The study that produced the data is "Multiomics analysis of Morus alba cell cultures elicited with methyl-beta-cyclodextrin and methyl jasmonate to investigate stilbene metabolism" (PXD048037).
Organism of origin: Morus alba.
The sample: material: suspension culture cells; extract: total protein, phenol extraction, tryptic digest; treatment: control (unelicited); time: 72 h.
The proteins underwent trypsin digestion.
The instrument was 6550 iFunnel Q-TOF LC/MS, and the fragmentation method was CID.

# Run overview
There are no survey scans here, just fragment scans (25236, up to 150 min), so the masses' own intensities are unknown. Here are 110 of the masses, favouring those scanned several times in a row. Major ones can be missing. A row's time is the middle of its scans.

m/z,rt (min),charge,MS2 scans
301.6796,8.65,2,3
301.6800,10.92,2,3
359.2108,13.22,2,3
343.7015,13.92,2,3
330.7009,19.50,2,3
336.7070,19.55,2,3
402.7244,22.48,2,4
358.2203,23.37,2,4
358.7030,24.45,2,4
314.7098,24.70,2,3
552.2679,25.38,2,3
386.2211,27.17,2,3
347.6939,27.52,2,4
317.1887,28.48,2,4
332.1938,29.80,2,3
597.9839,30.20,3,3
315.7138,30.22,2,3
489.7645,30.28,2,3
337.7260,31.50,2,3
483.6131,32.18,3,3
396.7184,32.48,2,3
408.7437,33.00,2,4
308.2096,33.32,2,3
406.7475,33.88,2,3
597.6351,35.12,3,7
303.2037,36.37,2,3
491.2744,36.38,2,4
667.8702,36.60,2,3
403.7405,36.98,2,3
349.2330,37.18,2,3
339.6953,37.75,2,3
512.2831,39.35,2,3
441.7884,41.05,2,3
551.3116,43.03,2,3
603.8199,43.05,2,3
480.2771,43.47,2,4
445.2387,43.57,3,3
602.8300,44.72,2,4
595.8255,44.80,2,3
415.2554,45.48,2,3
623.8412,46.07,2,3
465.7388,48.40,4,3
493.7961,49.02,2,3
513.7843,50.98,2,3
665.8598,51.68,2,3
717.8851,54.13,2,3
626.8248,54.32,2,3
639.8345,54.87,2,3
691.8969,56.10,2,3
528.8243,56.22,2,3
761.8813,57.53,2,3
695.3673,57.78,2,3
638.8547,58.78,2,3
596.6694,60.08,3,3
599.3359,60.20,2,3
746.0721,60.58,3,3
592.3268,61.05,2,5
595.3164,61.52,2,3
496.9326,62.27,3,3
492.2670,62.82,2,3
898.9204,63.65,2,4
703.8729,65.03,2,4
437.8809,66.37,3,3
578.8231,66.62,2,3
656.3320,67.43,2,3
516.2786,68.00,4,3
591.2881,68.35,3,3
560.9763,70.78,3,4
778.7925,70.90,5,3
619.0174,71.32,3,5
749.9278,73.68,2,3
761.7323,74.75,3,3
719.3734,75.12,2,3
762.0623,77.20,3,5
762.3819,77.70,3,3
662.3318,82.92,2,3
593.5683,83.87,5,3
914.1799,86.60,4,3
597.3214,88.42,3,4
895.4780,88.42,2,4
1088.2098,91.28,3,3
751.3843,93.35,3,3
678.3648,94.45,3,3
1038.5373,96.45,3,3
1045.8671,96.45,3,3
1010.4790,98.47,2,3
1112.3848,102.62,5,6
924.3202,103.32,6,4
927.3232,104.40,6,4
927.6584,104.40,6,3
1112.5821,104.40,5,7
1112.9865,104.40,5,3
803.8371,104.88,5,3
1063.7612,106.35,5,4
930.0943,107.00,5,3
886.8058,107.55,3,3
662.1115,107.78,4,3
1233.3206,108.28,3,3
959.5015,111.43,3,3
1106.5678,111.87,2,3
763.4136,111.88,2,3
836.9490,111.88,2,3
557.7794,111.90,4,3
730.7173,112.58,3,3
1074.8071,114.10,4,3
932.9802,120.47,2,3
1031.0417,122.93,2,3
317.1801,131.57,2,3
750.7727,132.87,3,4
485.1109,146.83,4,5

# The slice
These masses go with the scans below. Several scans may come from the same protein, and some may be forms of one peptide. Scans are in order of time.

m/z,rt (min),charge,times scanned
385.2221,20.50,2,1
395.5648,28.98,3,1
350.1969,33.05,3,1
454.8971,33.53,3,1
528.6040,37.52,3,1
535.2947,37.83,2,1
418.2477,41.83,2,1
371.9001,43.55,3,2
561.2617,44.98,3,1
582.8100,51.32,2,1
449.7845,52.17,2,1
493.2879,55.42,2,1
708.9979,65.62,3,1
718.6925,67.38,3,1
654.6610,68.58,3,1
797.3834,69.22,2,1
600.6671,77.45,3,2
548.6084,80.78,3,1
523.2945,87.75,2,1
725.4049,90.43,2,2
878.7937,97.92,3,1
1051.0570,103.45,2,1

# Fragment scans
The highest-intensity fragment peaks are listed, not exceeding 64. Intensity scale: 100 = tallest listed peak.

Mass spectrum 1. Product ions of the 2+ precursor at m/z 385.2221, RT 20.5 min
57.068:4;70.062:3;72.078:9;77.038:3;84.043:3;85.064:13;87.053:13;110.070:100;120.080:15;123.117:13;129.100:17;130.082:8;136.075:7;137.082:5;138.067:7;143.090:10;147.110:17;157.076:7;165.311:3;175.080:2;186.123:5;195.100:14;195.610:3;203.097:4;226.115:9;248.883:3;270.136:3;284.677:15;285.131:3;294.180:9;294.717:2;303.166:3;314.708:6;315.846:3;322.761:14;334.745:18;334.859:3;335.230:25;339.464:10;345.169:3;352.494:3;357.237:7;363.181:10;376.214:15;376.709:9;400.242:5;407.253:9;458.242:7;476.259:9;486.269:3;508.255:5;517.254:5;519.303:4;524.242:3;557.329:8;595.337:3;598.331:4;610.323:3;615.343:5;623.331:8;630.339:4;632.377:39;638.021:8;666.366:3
Likeliest peptide: not identified

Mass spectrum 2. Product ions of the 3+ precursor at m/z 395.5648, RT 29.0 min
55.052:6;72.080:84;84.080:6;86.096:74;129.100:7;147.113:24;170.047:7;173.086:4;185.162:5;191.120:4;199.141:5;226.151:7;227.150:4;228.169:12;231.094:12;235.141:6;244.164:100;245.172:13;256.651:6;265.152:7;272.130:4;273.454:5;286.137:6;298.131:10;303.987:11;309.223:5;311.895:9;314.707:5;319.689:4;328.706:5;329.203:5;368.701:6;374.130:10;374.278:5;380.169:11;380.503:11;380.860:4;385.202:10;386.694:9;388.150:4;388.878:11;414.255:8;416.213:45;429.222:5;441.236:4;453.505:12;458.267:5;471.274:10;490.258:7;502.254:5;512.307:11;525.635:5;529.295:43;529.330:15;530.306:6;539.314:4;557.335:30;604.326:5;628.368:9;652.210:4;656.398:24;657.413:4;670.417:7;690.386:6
Likeliest peptide: VKTEVVIGDPK
Probability correct: 90%
Marked peaks:
V immonium 72.080
K-17 immonium 84.080
L/I immonium 86.096
y1 147.113
b2 228.169
y2 244.164
y5^2 265.152
b6^2 328.706
y4 416.213
b4-17 441.236
b4 458.267
b9^2 471.274
y5 529.295
a5 529.330
b5-18 539.314
b5 557.335
y6 628.368
b6 656.398

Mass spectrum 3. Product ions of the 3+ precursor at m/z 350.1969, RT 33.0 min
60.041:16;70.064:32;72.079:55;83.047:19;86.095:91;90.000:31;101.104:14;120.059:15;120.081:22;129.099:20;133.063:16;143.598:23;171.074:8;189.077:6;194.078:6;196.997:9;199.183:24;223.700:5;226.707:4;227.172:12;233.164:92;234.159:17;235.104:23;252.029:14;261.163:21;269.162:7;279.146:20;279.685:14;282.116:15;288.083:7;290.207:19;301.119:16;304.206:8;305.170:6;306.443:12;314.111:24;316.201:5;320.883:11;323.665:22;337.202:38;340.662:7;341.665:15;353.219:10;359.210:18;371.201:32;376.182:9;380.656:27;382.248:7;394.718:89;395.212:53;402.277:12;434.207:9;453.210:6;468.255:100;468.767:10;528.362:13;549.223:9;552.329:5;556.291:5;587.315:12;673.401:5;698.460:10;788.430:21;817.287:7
Likeliest peptide: LFDDGVVKR
Probability correct: 95%
Marked peaks:
V immonium 72.079
L/I immonium 86.095
F immonium 120.081
y2-17^2 143.598
a2 233.164
b2 261.163
y5^2 279.685
internal DDG 288.083
y6^2 337.202
b3 376.182
y7^2 394.718
y3 402.277
y8^2 468.255
y6 673.401
y7 788.430

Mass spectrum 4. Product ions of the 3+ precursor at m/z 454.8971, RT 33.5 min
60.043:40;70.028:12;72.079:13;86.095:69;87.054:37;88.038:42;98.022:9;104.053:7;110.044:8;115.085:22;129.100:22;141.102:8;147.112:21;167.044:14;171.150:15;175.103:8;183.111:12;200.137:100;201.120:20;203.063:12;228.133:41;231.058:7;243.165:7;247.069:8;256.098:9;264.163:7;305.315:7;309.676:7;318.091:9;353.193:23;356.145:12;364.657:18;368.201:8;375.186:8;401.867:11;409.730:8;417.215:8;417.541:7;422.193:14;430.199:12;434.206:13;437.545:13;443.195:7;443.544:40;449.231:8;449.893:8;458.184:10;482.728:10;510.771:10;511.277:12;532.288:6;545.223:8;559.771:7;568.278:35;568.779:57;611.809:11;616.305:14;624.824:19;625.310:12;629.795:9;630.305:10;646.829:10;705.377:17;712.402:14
Likeliest peptide: NLDDSISDDKLK
Probability correct: 99%
Marked peaks:
S immonium 60.043
L/I immonium 86.095
a1 87.054
y1-18 129.100
y1 147.112
a2 200.137
b2 228.133
y5^2 309.676
internal DDS 318.091
y6^2 353.193
y7^2 409.730
b4 458.184
y9^2 510.771
y9^2 M+1 511.277
b5 545.223
y10-17^2 559.771
y10^2 568.278
y11-17^2 616.305
y11^2 624.824
y6 705.377

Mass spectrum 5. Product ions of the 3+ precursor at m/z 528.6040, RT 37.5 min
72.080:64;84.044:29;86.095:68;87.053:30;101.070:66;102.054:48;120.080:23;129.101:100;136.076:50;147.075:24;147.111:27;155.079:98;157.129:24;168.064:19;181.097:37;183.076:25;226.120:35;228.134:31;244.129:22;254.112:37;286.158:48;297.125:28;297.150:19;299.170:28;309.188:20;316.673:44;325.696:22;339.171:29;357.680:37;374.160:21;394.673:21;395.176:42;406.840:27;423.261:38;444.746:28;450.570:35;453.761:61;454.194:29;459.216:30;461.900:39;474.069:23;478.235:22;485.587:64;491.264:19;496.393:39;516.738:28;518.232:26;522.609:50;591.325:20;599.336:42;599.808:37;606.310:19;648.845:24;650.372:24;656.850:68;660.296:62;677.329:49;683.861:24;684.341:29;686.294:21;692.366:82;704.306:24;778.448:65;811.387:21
Likeliest peptide: EAADKYQGANLYIK
Probability correct: 90%
Marked peaks:
E-18 immonium 84.044
L/I immonium 86.095
Q immonium 101.070
a1 102.054
y1-18 129.101
Y immonium 136.076
y1 147.111
b2-18 183.076
a3 244.129
b3-18 254.112
internal ANL 299.170
y5^2 325.696
b7-17^2 395.176
y3 423.261
y8^2 453.761
parent-18^3 522.609
y10^2 599.336
y11^2 656.850
b6-18 660.296
y12-17^2 683.861
y12^2 692.366
y7 778.448

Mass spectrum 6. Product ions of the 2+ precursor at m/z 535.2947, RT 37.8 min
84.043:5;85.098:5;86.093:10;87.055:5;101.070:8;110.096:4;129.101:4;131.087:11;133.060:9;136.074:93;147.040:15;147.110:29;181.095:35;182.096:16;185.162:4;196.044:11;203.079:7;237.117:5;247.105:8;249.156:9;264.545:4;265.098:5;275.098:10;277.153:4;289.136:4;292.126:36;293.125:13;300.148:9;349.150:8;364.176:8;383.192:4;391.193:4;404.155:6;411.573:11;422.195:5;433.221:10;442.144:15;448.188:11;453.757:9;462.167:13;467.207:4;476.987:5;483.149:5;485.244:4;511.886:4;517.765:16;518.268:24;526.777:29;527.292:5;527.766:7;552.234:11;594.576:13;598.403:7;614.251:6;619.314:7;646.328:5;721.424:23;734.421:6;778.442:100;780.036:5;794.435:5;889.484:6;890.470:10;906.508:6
Against scan 5, the neutral mass is about 514.22 Da lighter. Recurring here: scan 5's y1, y7 and y8^2.
Likeliest peptide: YQGANLYIK
Probability correct: 70%
Marked peaks:
Q-17 immonium 84.043
L/I immonium 86.093
N immonium 87.055
Q immonium 101.070
y1-18 129.101
Y immonium 136.074
y1 147.110
b2-17 275.098
internal LY 277.153
b2 292.126
b3 349.150
y8^2 453.757
parent-17^2 526.777
y6 721.424
y7 778.442
y8-17 889.484
y8 906.508

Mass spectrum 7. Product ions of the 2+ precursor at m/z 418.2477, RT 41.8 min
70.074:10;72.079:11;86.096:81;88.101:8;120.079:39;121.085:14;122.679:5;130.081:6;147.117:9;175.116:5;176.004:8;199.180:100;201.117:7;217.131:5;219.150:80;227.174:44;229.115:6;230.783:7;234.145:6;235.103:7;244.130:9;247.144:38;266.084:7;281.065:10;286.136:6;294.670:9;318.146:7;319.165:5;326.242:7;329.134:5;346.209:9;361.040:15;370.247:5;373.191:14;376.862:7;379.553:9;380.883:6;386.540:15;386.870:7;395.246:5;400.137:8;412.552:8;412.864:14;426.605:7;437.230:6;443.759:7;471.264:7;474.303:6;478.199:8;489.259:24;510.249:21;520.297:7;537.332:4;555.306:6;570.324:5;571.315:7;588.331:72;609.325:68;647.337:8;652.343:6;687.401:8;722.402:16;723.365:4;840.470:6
Likeliest peptide: IIVEFSK
Probability correct: 85%
Marked peaks:
V immonium 72.079
L/I immonium 86.096
F immonium 120.079
a2 199.180
b2 227.174
y2 234.145
b3 326.242
y4 510.249
y5 609.325
y6 722.402

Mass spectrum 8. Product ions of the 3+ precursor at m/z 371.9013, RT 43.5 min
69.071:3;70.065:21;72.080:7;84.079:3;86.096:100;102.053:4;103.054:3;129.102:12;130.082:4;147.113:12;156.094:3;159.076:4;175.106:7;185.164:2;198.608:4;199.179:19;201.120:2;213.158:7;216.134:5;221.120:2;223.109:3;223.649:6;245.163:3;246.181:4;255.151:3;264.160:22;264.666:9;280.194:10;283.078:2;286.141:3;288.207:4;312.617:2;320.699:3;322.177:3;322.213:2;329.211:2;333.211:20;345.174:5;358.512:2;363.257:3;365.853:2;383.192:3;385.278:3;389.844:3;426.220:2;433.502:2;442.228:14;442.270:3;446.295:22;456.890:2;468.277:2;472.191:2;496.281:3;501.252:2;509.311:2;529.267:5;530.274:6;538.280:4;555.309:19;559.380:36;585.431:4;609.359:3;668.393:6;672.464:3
Likeliest peptide: SKEPILLSVK
Probability correct: 99%
Marked peaks:
P immonium 70.065
V immonium 72.080
L/I immonium 86.096
y1-18 129.102
y1 147.113
b2 216.134
y4^2 223.649
y2 246.181
y5^2 280.194
y3 333.211
b3 345.174
b4 442.228
y4 446.295
internal KEPI 468.277
b5-17 538.280
b5 555.309
y5 559.380
b6 668.393
y6 672.464

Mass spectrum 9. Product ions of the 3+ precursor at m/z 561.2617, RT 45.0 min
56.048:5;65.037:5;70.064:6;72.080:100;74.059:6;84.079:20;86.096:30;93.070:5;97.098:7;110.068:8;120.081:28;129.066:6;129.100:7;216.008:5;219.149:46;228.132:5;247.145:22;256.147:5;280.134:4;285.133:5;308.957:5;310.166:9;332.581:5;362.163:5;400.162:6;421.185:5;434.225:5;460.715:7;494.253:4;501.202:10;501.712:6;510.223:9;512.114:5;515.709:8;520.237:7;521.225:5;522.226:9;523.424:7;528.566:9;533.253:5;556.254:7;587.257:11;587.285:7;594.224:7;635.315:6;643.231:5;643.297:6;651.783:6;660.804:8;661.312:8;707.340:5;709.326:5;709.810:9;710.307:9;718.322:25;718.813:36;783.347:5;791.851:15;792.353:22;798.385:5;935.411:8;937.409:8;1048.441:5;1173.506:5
Likeliest peptide: VFDFHTGNEITC[Carbamidomethyl]NK
Probability correct: 99%
Marked peaks:
V immonium 72.080
y1^2 74.059
K-17 immonium 84.079
L/I immonium 86.096
F immonium 120.081
y1-18 129.100
a2 219.149
b2 247.145
internal FH 285.133
internal DFH 400.162
y3 421.185
y9-17^2 510.223
b9-17^2 515.709
y4 522.226
y5 635.315
y11^2 660.804
y12-17^2 709.810
y12-17^2 M+1 710.307
y12^2 718.322
y13-17^2 783.347
y13^2 791.851
y13^2 M+1 792.353
y8 935.411

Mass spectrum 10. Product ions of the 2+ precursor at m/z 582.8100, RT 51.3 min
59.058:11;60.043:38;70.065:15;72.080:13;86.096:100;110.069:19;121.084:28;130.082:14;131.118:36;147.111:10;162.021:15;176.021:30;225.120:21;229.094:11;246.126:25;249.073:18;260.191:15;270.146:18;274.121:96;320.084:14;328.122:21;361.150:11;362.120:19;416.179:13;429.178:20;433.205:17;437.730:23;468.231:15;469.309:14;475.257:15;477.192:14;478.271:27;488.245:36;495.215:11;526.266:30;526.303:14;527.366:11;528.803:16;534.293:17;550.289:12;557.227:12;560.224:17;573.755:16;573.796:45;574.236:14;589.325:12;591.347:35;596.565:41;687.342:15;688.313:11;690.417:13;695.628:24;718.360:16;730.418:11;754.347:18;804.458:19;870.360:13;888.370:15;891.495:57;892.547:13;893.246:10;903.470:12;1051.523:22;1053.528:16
Likeliest peptide: LC[Carbamidomethyl]SNVLAM[Oxidation]IK
Probability correct: 99%
Marked peaks:
S immonium 60.043
V immonium 72.080
L/I immonium 86.096
y1 147.111
a2 246.126
y2 260.191
b2 274.121
b3 361.150
y8-17^2 437.730
y4 478.271
y9^2 526.266
b5-17 557.227
parent-18^2 573.796
y5 591.347
b6 687.342
y6 690.417
y7 804.458
y8 891.495
y9 1051.523

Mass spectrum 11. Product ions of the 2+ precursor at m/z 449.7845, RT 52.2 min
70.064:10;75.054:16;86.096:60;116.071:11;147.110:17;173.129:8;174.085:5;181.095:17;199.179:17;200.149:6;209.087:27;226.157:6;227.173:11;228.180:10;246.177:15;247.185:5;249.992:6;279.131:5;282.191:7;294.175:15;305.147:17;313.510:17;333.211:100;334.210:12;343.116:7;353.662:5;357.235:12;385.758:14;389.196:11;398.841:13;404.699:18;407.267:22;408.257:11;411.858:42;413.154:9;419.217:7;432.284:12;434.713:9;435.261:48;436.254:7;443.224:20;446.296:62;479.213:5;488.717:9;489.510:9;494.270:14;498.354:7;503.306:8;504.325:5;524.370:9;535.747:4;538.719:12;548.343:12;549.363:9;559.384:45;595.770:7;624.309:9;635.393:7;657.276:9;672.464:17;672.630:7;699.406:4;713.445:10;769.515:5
Relative to scan 8, the neutral mass is about 215.13 Da lighter. Shared peaks include scan 8's y1, y2, y3, y4, y5 and y6.
Likeliest peptide: EPILLSVK
Probability correct: 99%
Marked peaks:
P immonium 70.064
L/I immonium 86.096
y1 147.110
internal IL-28 199.179
internal IL 227.173
y2 246.177
y3 333.211
b4-18 435.261
y4 446.296
b5-18 548.343
y5 559.384
y6 672.464
y7 769.515

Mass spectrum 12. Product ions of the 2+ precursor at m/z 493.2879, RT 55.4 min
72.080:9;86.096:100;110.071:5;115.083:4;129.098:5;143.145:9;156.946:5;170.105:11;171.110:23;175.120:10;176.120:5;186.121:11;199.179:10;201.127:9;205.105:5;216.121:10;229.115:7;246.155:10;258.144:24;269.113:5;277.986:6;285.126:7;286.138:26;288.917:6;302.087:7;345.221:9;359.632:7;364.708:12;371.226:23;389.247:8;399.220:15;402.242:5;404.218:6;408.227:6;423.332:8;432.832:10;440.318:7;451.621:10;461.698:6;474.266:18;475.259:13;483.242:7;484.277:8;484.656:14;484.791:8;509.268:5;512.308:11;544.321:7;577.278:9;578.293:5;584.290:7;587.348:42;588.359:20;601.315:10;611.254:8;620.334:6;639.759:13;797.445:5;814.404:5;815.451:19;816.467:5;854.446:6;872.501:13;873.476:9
Likeliest peptide: LGDLLEVAR
Probability correct: 99%
Marked peaks:
V immonium 72.080
L/I immonium 86.096
b2 171.110
y1 175.120
internal DL 229.115
y2 246.155
a3 258.144
b3 286.138
y3 345.221
a4 371.226
b4 399.220
y7^2 408.227
y4 474.266
parent-18^2 484.277
b5 512.308
y5 587.348
y7-18 797.445
y7 815.451

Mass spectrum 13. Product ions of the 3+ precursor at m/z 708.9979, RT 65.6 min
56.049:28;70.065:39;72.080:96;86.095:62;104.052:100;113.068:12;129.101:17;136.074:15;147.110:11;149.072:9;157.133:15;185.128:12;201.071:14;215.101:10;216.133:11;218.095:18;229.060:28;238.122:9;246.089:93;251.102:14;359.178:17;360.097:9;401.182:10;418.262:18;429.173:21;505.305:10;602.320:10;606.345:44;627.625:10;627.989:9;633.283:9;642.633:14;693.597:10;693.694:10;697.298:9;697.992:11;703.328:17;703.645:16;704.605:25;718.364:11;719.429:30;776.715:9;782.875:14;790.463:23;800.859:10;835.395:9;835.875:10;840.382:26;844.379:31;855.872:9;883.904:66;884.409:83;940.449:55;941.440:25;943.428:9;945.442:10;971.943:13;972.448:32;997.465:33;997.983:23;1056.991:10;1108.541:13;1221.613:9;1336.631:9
Likeliest peptide: MNLSDEVDLEDYVSRPDK
Probability correct: 99%
Marked peaks:
P immonium 70.065
V immonium 72.080
L/I immonium 86.095
M immonium 104.052
y1-18 129.101
Y immonium 136.074
y1 147.110
internal VD 215.101
a2 218.095
b2-17 229.060
b2 246.089
b3 359.178
b4-17 429.173
y5 602.320
parent-17^3 703.328
y12^2 718.364
y13^2 782.875
y14^2 840.382
b15^2 883.904
b15^2 M+1 884.409
y16^2 940.449
y17^2 997.465
y9 1108.541
y10 1221.613
y11 1336.631

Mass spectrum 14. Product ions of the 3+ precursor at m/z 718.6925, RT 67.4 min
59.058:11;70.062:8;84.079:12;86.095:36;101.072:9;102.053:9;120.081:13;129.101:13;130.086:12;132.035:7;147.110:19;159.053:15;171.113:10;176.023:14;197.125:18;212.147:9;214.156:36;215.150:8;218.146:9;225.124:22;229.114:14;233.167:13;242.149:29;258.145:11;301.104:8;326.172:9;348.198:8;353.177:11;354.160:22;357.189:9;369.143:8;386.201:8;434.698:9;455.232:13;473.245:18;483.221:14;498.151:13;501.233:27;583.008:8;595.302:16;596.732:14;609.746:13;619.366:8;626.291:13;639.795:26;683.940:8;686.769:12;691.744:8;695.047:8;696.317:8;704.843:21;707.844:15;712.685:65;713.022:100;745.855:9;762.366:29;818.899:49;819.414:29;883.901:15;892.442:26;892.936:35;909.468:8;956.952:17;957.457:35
Likeliest peptide: QLEFIDIQEEYVKDEQK
Probability correct: 90%
Marked peaks:
K-17 immonium 84.079
L/I immonium 86.095
a1 101.072
E immonium 102.053
F immonium 120.081
y1-18 129.101
y1-17 130.086
y1 147.110
a2 214.156
b2-17 225.124
internal ID 229.114
b2 242.149
y2-17 258.145
b3-18 353.177
b3-17 354.160
y3-18 386.201
y7^2 455.232
b4-17 501.233
y10-17^2 639.795
y11^2 704.843
parent-18^3 712.685
parent-17^3 713.022
y12^2 762.366
y13^2 818.899
y14^2 892.442
y14^2 M+1 892.936
y7 909.468
y15^2 956.952
y15^2 M+1 957.457

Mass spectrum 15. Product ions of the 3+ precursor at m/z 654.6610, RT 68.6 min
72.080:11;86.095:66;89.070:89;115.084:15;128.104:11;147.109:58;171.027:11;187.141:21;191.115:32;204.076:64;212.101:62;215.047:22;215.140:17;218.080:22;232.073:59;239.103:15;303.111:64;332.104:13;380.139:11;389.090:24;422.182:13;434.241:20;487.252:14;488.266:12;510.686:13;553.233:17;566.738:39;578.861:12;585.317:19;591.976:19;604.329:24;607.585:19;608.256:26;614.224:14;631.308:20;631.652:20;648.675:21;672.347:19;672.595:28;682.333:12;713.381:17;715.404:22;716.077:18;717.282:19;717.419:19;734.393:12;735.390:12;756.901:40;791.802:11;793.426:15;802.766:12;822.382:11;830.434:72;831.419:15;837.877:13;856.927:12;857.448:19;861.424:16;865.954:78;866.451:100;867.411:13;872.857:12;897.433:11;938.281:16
Likeliest peptide: AC[Carbamidomethyl]AFSEDTHLLLTGGLEK
Probability correct: 90%
Marked peaks:
L/I immonium 86.095
b2 232.073
b3 303.111
b10^2 566.738
y6 604.329
y13^2 713.381
y7 717.419
y14^2 756.901
y15^2 830.434
y16-17^2 857.448
y16^2 865.954
y16^2 M+1 866.451

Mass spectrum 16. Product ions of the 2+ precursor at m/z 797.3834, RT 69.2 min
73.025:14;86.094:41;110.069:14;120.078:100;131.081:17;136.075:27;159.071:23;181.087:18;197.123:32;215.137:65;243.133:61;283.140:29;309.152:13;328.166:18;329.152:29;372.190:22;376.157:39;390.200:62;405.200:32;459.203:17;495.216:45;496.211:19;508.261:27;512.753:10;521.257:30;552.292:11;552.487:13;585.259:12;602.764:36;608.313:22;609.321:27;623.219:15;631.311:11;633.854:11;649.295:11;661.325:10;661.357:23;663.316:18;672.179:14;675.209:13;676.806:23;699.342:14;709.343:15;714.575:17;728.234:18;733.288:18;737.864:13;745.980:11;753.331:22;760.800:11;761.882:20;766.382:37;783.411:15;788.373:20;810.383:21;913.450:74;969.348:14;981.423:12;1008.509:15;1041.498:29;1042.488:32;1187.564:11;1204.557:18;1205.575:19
Likeliest peptide: ELFYQFGTITSC[Carbamidomethyl]K
Probability correct: 99%
Marked peaks:
L/I immonium 86.094
F immonium 120.078
Y immonium 136.075
a2 215.137
b2 243.133
b3-18 372.190
b3 390.200
y4 495.216
y9^2 521.257
y5 608.313
b5-18 663.316
y6 709.343
y7 766.382
parent-18^2 788.373
b6-18 810.383
y8 913.450
y9 1041.498
y10-17 1187.564
y10 1204.557

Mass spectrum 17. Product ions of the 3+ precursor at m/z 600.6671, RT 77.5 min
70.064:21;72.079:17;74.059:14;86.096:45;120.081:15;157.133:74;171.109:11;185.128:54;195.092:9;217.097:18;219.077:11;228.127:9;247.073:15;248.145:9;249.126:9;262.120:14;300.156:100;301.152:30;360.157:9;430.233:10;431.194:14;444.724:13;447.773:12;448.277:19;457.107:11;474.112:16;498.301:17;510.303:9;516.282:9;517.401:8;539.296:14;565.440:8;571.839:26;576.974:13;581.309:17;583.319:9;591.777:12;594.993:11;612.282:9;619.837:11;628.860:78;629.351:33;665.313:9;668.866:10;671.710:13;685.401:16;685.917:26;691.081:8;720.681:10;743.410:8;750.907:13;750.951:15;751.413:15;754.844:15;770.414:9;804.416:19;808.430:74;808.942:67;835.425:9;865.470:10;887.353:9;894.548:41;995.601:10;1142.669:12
Likeliest peptide: ALDMLNFTPLNGKPIR
Probability correct: 90%
Marked peaks:
P immonium 70.064
T immonium 74.059
L/I immonium 86.096
F immonium 120.081
a2 157.133
b2 185.128
internal DM 247.073
internal NF 262.120
b3 300.156
internal LDM 360.157
b4 431.194
y8^2 447.773
y9^2 498.301
internal PLNGK 510.303
y10^2 571.839
parent-17^3 594.993
y11^2 628.860
y12^2 685.401
y14^2 808.430
y8 894.548
y9 995.601
y10 1142.669

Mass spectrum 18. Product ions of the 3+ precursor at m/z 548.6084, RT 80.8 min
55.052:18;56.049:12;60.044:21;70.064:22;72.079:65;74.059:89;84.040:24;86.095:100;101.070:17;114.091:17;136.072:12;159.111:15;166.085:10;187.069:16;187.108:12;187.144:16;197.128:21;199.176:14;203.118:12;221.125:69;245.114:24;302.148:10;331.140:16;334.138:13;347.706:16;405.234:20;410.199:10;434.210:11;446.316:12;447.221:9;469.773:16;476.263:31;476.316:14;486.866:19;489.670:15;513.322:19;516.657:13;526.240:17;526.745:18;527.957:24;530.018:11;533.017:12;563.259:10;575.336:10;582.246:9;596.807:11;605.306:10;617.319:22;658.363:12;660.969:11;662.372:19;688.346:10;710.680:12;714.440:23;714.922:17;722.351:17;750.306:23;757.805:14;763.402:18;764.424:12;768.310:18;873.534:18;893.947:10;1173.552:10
Likeliest peptide: TFGEFGELTSVAVMR
Probability correct: 99%
Marked peaks:
S immonium 60.044
V immonium 72.079
a1 74.059
L/I immonium 86.095
internal SV-28 159.111
internal GE 187.069
internal SV 187.108
y3^2 203.118
a2 221.125
internal FGE 334.138
y3 405.234
internal FGEL 447.221
y4 476.263
y5 575.336
b5 582.246
y11-17^2 596.807
y11^2 605.306
y6 662.372
b7-18 750.306
y7 763.402
b7 768.310

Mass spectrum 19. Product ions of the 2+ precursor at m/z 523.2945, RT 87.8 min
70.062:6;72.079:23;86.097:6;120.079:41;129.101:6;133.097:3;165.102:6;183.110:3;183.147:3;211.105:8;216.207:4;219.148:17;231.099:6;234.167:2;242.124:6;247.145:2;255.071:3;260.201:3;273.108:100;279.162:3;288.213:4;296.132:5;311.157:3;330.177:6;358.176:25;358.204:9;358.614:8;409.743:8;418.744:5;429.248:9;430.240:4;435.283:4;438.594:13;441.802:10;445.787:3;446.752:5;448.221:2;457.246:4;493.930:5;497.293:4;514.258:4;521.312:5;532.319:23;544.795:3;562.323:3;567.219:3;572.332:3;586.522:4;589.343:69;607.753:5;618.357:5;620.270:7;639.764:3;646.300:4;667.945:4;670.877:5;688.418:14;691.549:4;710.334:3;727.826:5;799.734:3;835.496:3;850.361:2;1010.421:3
Likeliest peptide: [Gln->pyro-Glu]-QVFVGPFLR
Probability correct: 95%
Marked peaks:
V immonium 72.079
L/I immonium 86.097
F immonium 120.079
a2 183.110
b2 211.105
internal VF-28 219.148
internal VF 247.145
a3 330.177
b3 358.176
a4 429.248
b4 457.246
b5 514.258
y4 532.319
y5 589.343
y6 688.418
y7 835.496

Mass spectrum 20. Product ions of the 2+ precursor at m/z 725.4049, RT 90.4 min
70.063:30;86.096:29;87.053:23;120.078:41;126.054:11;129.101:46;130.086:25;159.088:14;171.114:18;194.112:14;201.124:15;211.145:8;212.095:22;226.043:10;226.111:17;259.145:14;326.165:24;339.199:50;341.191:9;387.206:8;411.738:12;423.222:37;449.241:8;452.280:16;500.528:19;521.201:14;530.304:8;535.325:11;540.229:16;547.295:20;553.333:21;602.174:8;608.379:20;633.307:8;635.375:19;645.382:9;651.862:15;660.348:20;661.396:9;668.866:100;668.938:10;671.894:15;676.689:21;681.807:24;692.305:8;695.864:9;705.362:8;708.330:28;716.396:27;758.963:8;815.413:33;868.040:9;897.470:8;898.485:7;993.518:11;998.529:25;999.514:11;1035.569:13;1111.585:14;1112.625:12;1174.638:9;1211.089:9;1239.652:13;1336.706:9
Likeliest peptide: IPQLTFDLVFEK
Probability correct: 99%
Marked peaks:
P immonium 70.063
L/I immonium 86.096
F immonium 120.078
y1-18 129.101
y1-17 130.086
b2 211.145
b3 339.199
y3 423.222
y7^2 449.241
b4 452.280
b5-18 535.325
y9-18^2 547.295
b5 553.333
y5 635.375
y11-17^2 660.348
y11^2 668.866
parent-18^2 716.396
y7 897.470
y8 998.529
y9 1111.585
b10 1174.638
y10 1239.652
y11 1336.706

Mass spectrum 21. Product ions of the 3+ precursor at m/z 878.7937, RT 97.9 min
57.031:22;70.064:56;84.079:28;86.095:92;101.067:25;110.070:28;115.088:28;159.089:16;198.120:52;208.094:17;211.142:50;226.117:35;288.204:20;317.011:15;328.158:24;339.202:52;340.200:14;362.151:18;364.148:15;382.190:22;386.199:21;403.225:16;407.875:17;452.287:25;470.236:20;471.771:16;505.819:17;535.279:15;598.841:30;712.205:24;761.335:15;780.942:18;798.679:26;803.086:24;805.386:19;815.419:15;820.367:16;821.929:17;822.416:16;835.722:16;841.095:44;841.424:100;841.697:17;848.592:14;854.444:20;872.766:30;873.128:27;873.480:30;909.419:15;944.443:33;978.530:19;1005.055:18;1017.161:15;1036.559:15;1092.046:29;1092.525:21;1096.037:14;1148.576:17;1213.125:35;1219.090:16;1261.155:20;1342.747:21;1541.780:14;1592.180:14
Against scan 20, the neutral mass is about 1184.56 Da heavier. Shared peaks include that scan's b2, b3 and b4. Shifted by that mass, divided by the ion's charge: scan 20's y11^2 to 1261.155 (y20^2 here).
Likeliest peptide: IPQLTFDLVFEKEFELTHNWK
Probability correct: 90%
Marked peaks:
P immonium 70.064
K-17 immonium 84.079
L/I immonium 86.095
H immonium 110.070
W immonium 159.089
b2 211.142
b3 339.202
internal TFD 364.148
b4 452.287
b7 815.419
y20^3 841.095
y20^3 M+1 841.424
b14^2 854.444
parent-17^3 873.128
y17^2 1092.046
y18^2 1148.576
y20^2 1261.155

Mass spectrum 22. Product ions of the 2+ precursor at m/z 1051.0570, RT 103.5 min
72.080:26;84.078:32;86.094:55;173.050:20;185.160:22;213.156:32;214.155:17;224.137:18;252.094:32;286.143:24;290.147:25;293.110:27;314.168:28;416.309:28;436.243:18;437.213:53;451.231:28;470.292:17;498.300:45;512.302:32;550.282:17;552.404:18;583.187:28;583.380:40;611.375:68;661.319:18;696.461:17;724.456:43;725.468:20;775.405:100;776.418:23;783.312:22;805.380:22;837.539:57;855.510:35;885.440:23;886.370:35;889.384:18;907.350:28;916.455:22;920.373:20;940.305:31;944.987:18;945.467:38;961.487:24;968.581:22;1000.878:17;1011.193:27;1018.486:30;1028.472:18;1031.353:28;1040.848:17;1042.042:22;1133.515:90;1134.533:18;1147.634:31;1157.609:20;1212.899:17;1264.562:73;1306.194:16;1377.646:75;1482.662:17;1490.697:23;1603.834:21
Likeliest peptide: VLLGDILLMDGGEPQLFDR
Probability correct: 99%
Marked peaks:
V immonium 72.080
L/I immonium 86.094
b2 213.156
y2 290.147
y3 437.213
b5 498.300
a6 583.380
b6 611.375
y5-17 661.319
a7 696.461
b7 724.456
y6 775.405
b8 837.539
y17^2 944.987
y8 961.487
b9 968.581
y9 1018.486
parent-18^2 1042.042
y10 1133.515
y11 1264.562
y12 1377.646
y14 1603.834

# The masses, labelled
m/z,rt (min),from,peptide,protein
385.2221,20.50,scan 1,unknown,-
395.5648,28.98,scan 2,VKTEVVIGDPK,Universal stress protein A-like protein (W9SLX9)
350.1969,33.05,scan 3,LFDDGVVKR,Aldo-keto reductase family 4 member C10 (W9QG57)
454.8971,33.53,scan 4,NLDDSISDDKLK,Polyadenylate-binding protein (W9RY32)
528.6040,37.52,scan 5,EAADKYQGANLYIK,Polyadenylate-binding protein (W9RY32)
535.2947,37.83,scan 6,YQGANLYIK (uncertain),"Polyadenylate-binding protein (W9RY32), if the peptide is right"
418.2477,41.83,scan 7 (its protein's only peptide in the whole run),IIVEFSK,Serine/arginine-rich splicing factor 7 (W9QL34) (rests on one peptide)
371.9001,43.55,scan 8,SKEPILLSVK,Histone deacetylase HDT1 (W9R3F0)
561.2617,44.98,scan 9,VFDFHTGNEITC[Carbamidomethyl]NK,Serine-threonine kinase receptor-associated protein (W9RGZ8)
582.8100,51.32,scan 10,LC[Carbamidomethyl]SNVLAM[Oxidation]IK,Pectinesterase (W9R269)
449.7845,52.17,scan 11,EPILLSVK,Histone deacetylase HDT1 (W9R3F0)
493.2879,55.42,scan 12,LGDLLEVAR,Aldo-keto reductase family 4 member C10 (W9QG57)
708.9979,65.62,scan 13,MNLSDEVDLEDYVSRPDK,26S protease regulatory subunit 6B-like protein (W9R6T4)
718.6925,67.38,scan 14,QLEFIDIQEEYVKDEQK,26S protease regulatory subunit 6B-like protein (W9R6T4)
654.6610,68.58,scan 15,AC[Carbamidomethyl]AFSEDTHLLLTGGLEK,Serine-threonine kinase receptor-associated protein (W9RGZ8)
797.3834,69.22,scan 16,ELFYQFGTITSC[Carbamidomethyl]K,Polyadenylate-binding protein (W9RY32)
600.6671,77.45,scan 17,ALDMLNFTPLNGKPIR,Polyadenylate-binding protein (W9RY32)
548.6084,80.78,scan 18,TFGEFGELTSVAVMR,Polyadenylate-binding protein (W9RY32)
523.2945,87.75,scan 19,[Gln->pyro-Glu]-QVFVGPFLR,Polyadenylate-binding protein (W9RY32)
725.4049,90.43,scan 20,IPQLTFDLVFEK,Histone deacetylase HDT1 (W9R3F0)
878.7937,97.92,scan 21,IPQLTFDLVFEKEFELTHNWK,Histone deacetylase HDT1 (W9R3F0)
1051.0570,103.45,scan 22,VLLGDILLMDGGEPQLFDR,"Arginine biosynthesis bifunctional protein ArgJ, chloroplastic (W9QLY8)"

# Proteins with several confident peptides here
- Scans 3 and 12: 2 peptides of Aldo-keto reductase family 4 member C10 (L484_016980, W9QG57, Morus notabilis). These scans cover residues 64-72 and 164-172 of its 307 residues.
- Scans 4, 5, 16, 17, 18 and 19: 6 peptides of Polyadenylate-binding protein (L484_027495, W9RY32, Morus notabilis). These scans cover residues 87-102, 187-195, 228-242 and 304-342 of its 651 residues. Scan 6 may belong here too.
- Scans 8, 11, 20 and 21: 4 peptides of Histone deacetylase HDT1 (L484_003291, W9R3F0, Morus notabilis). These scans cover residues 38-47 and 63-83 of its 291 residues.
- Scans 9 and 15: 2 peptides of Serine-threonine kinase receptor-associated protein (L484_025636, W9RGZ8, Morus notabilis). These scans cover residues 107-124 and 254-267 of its 350 residues.
- Scans 13 and 14: 2 peptides of 26S protease regulatory subunit 6B-like protein (L484_018812, W9R6T4, Morus notabilis). These scans cover residues 52-68 and 354-371 of its 397 residues.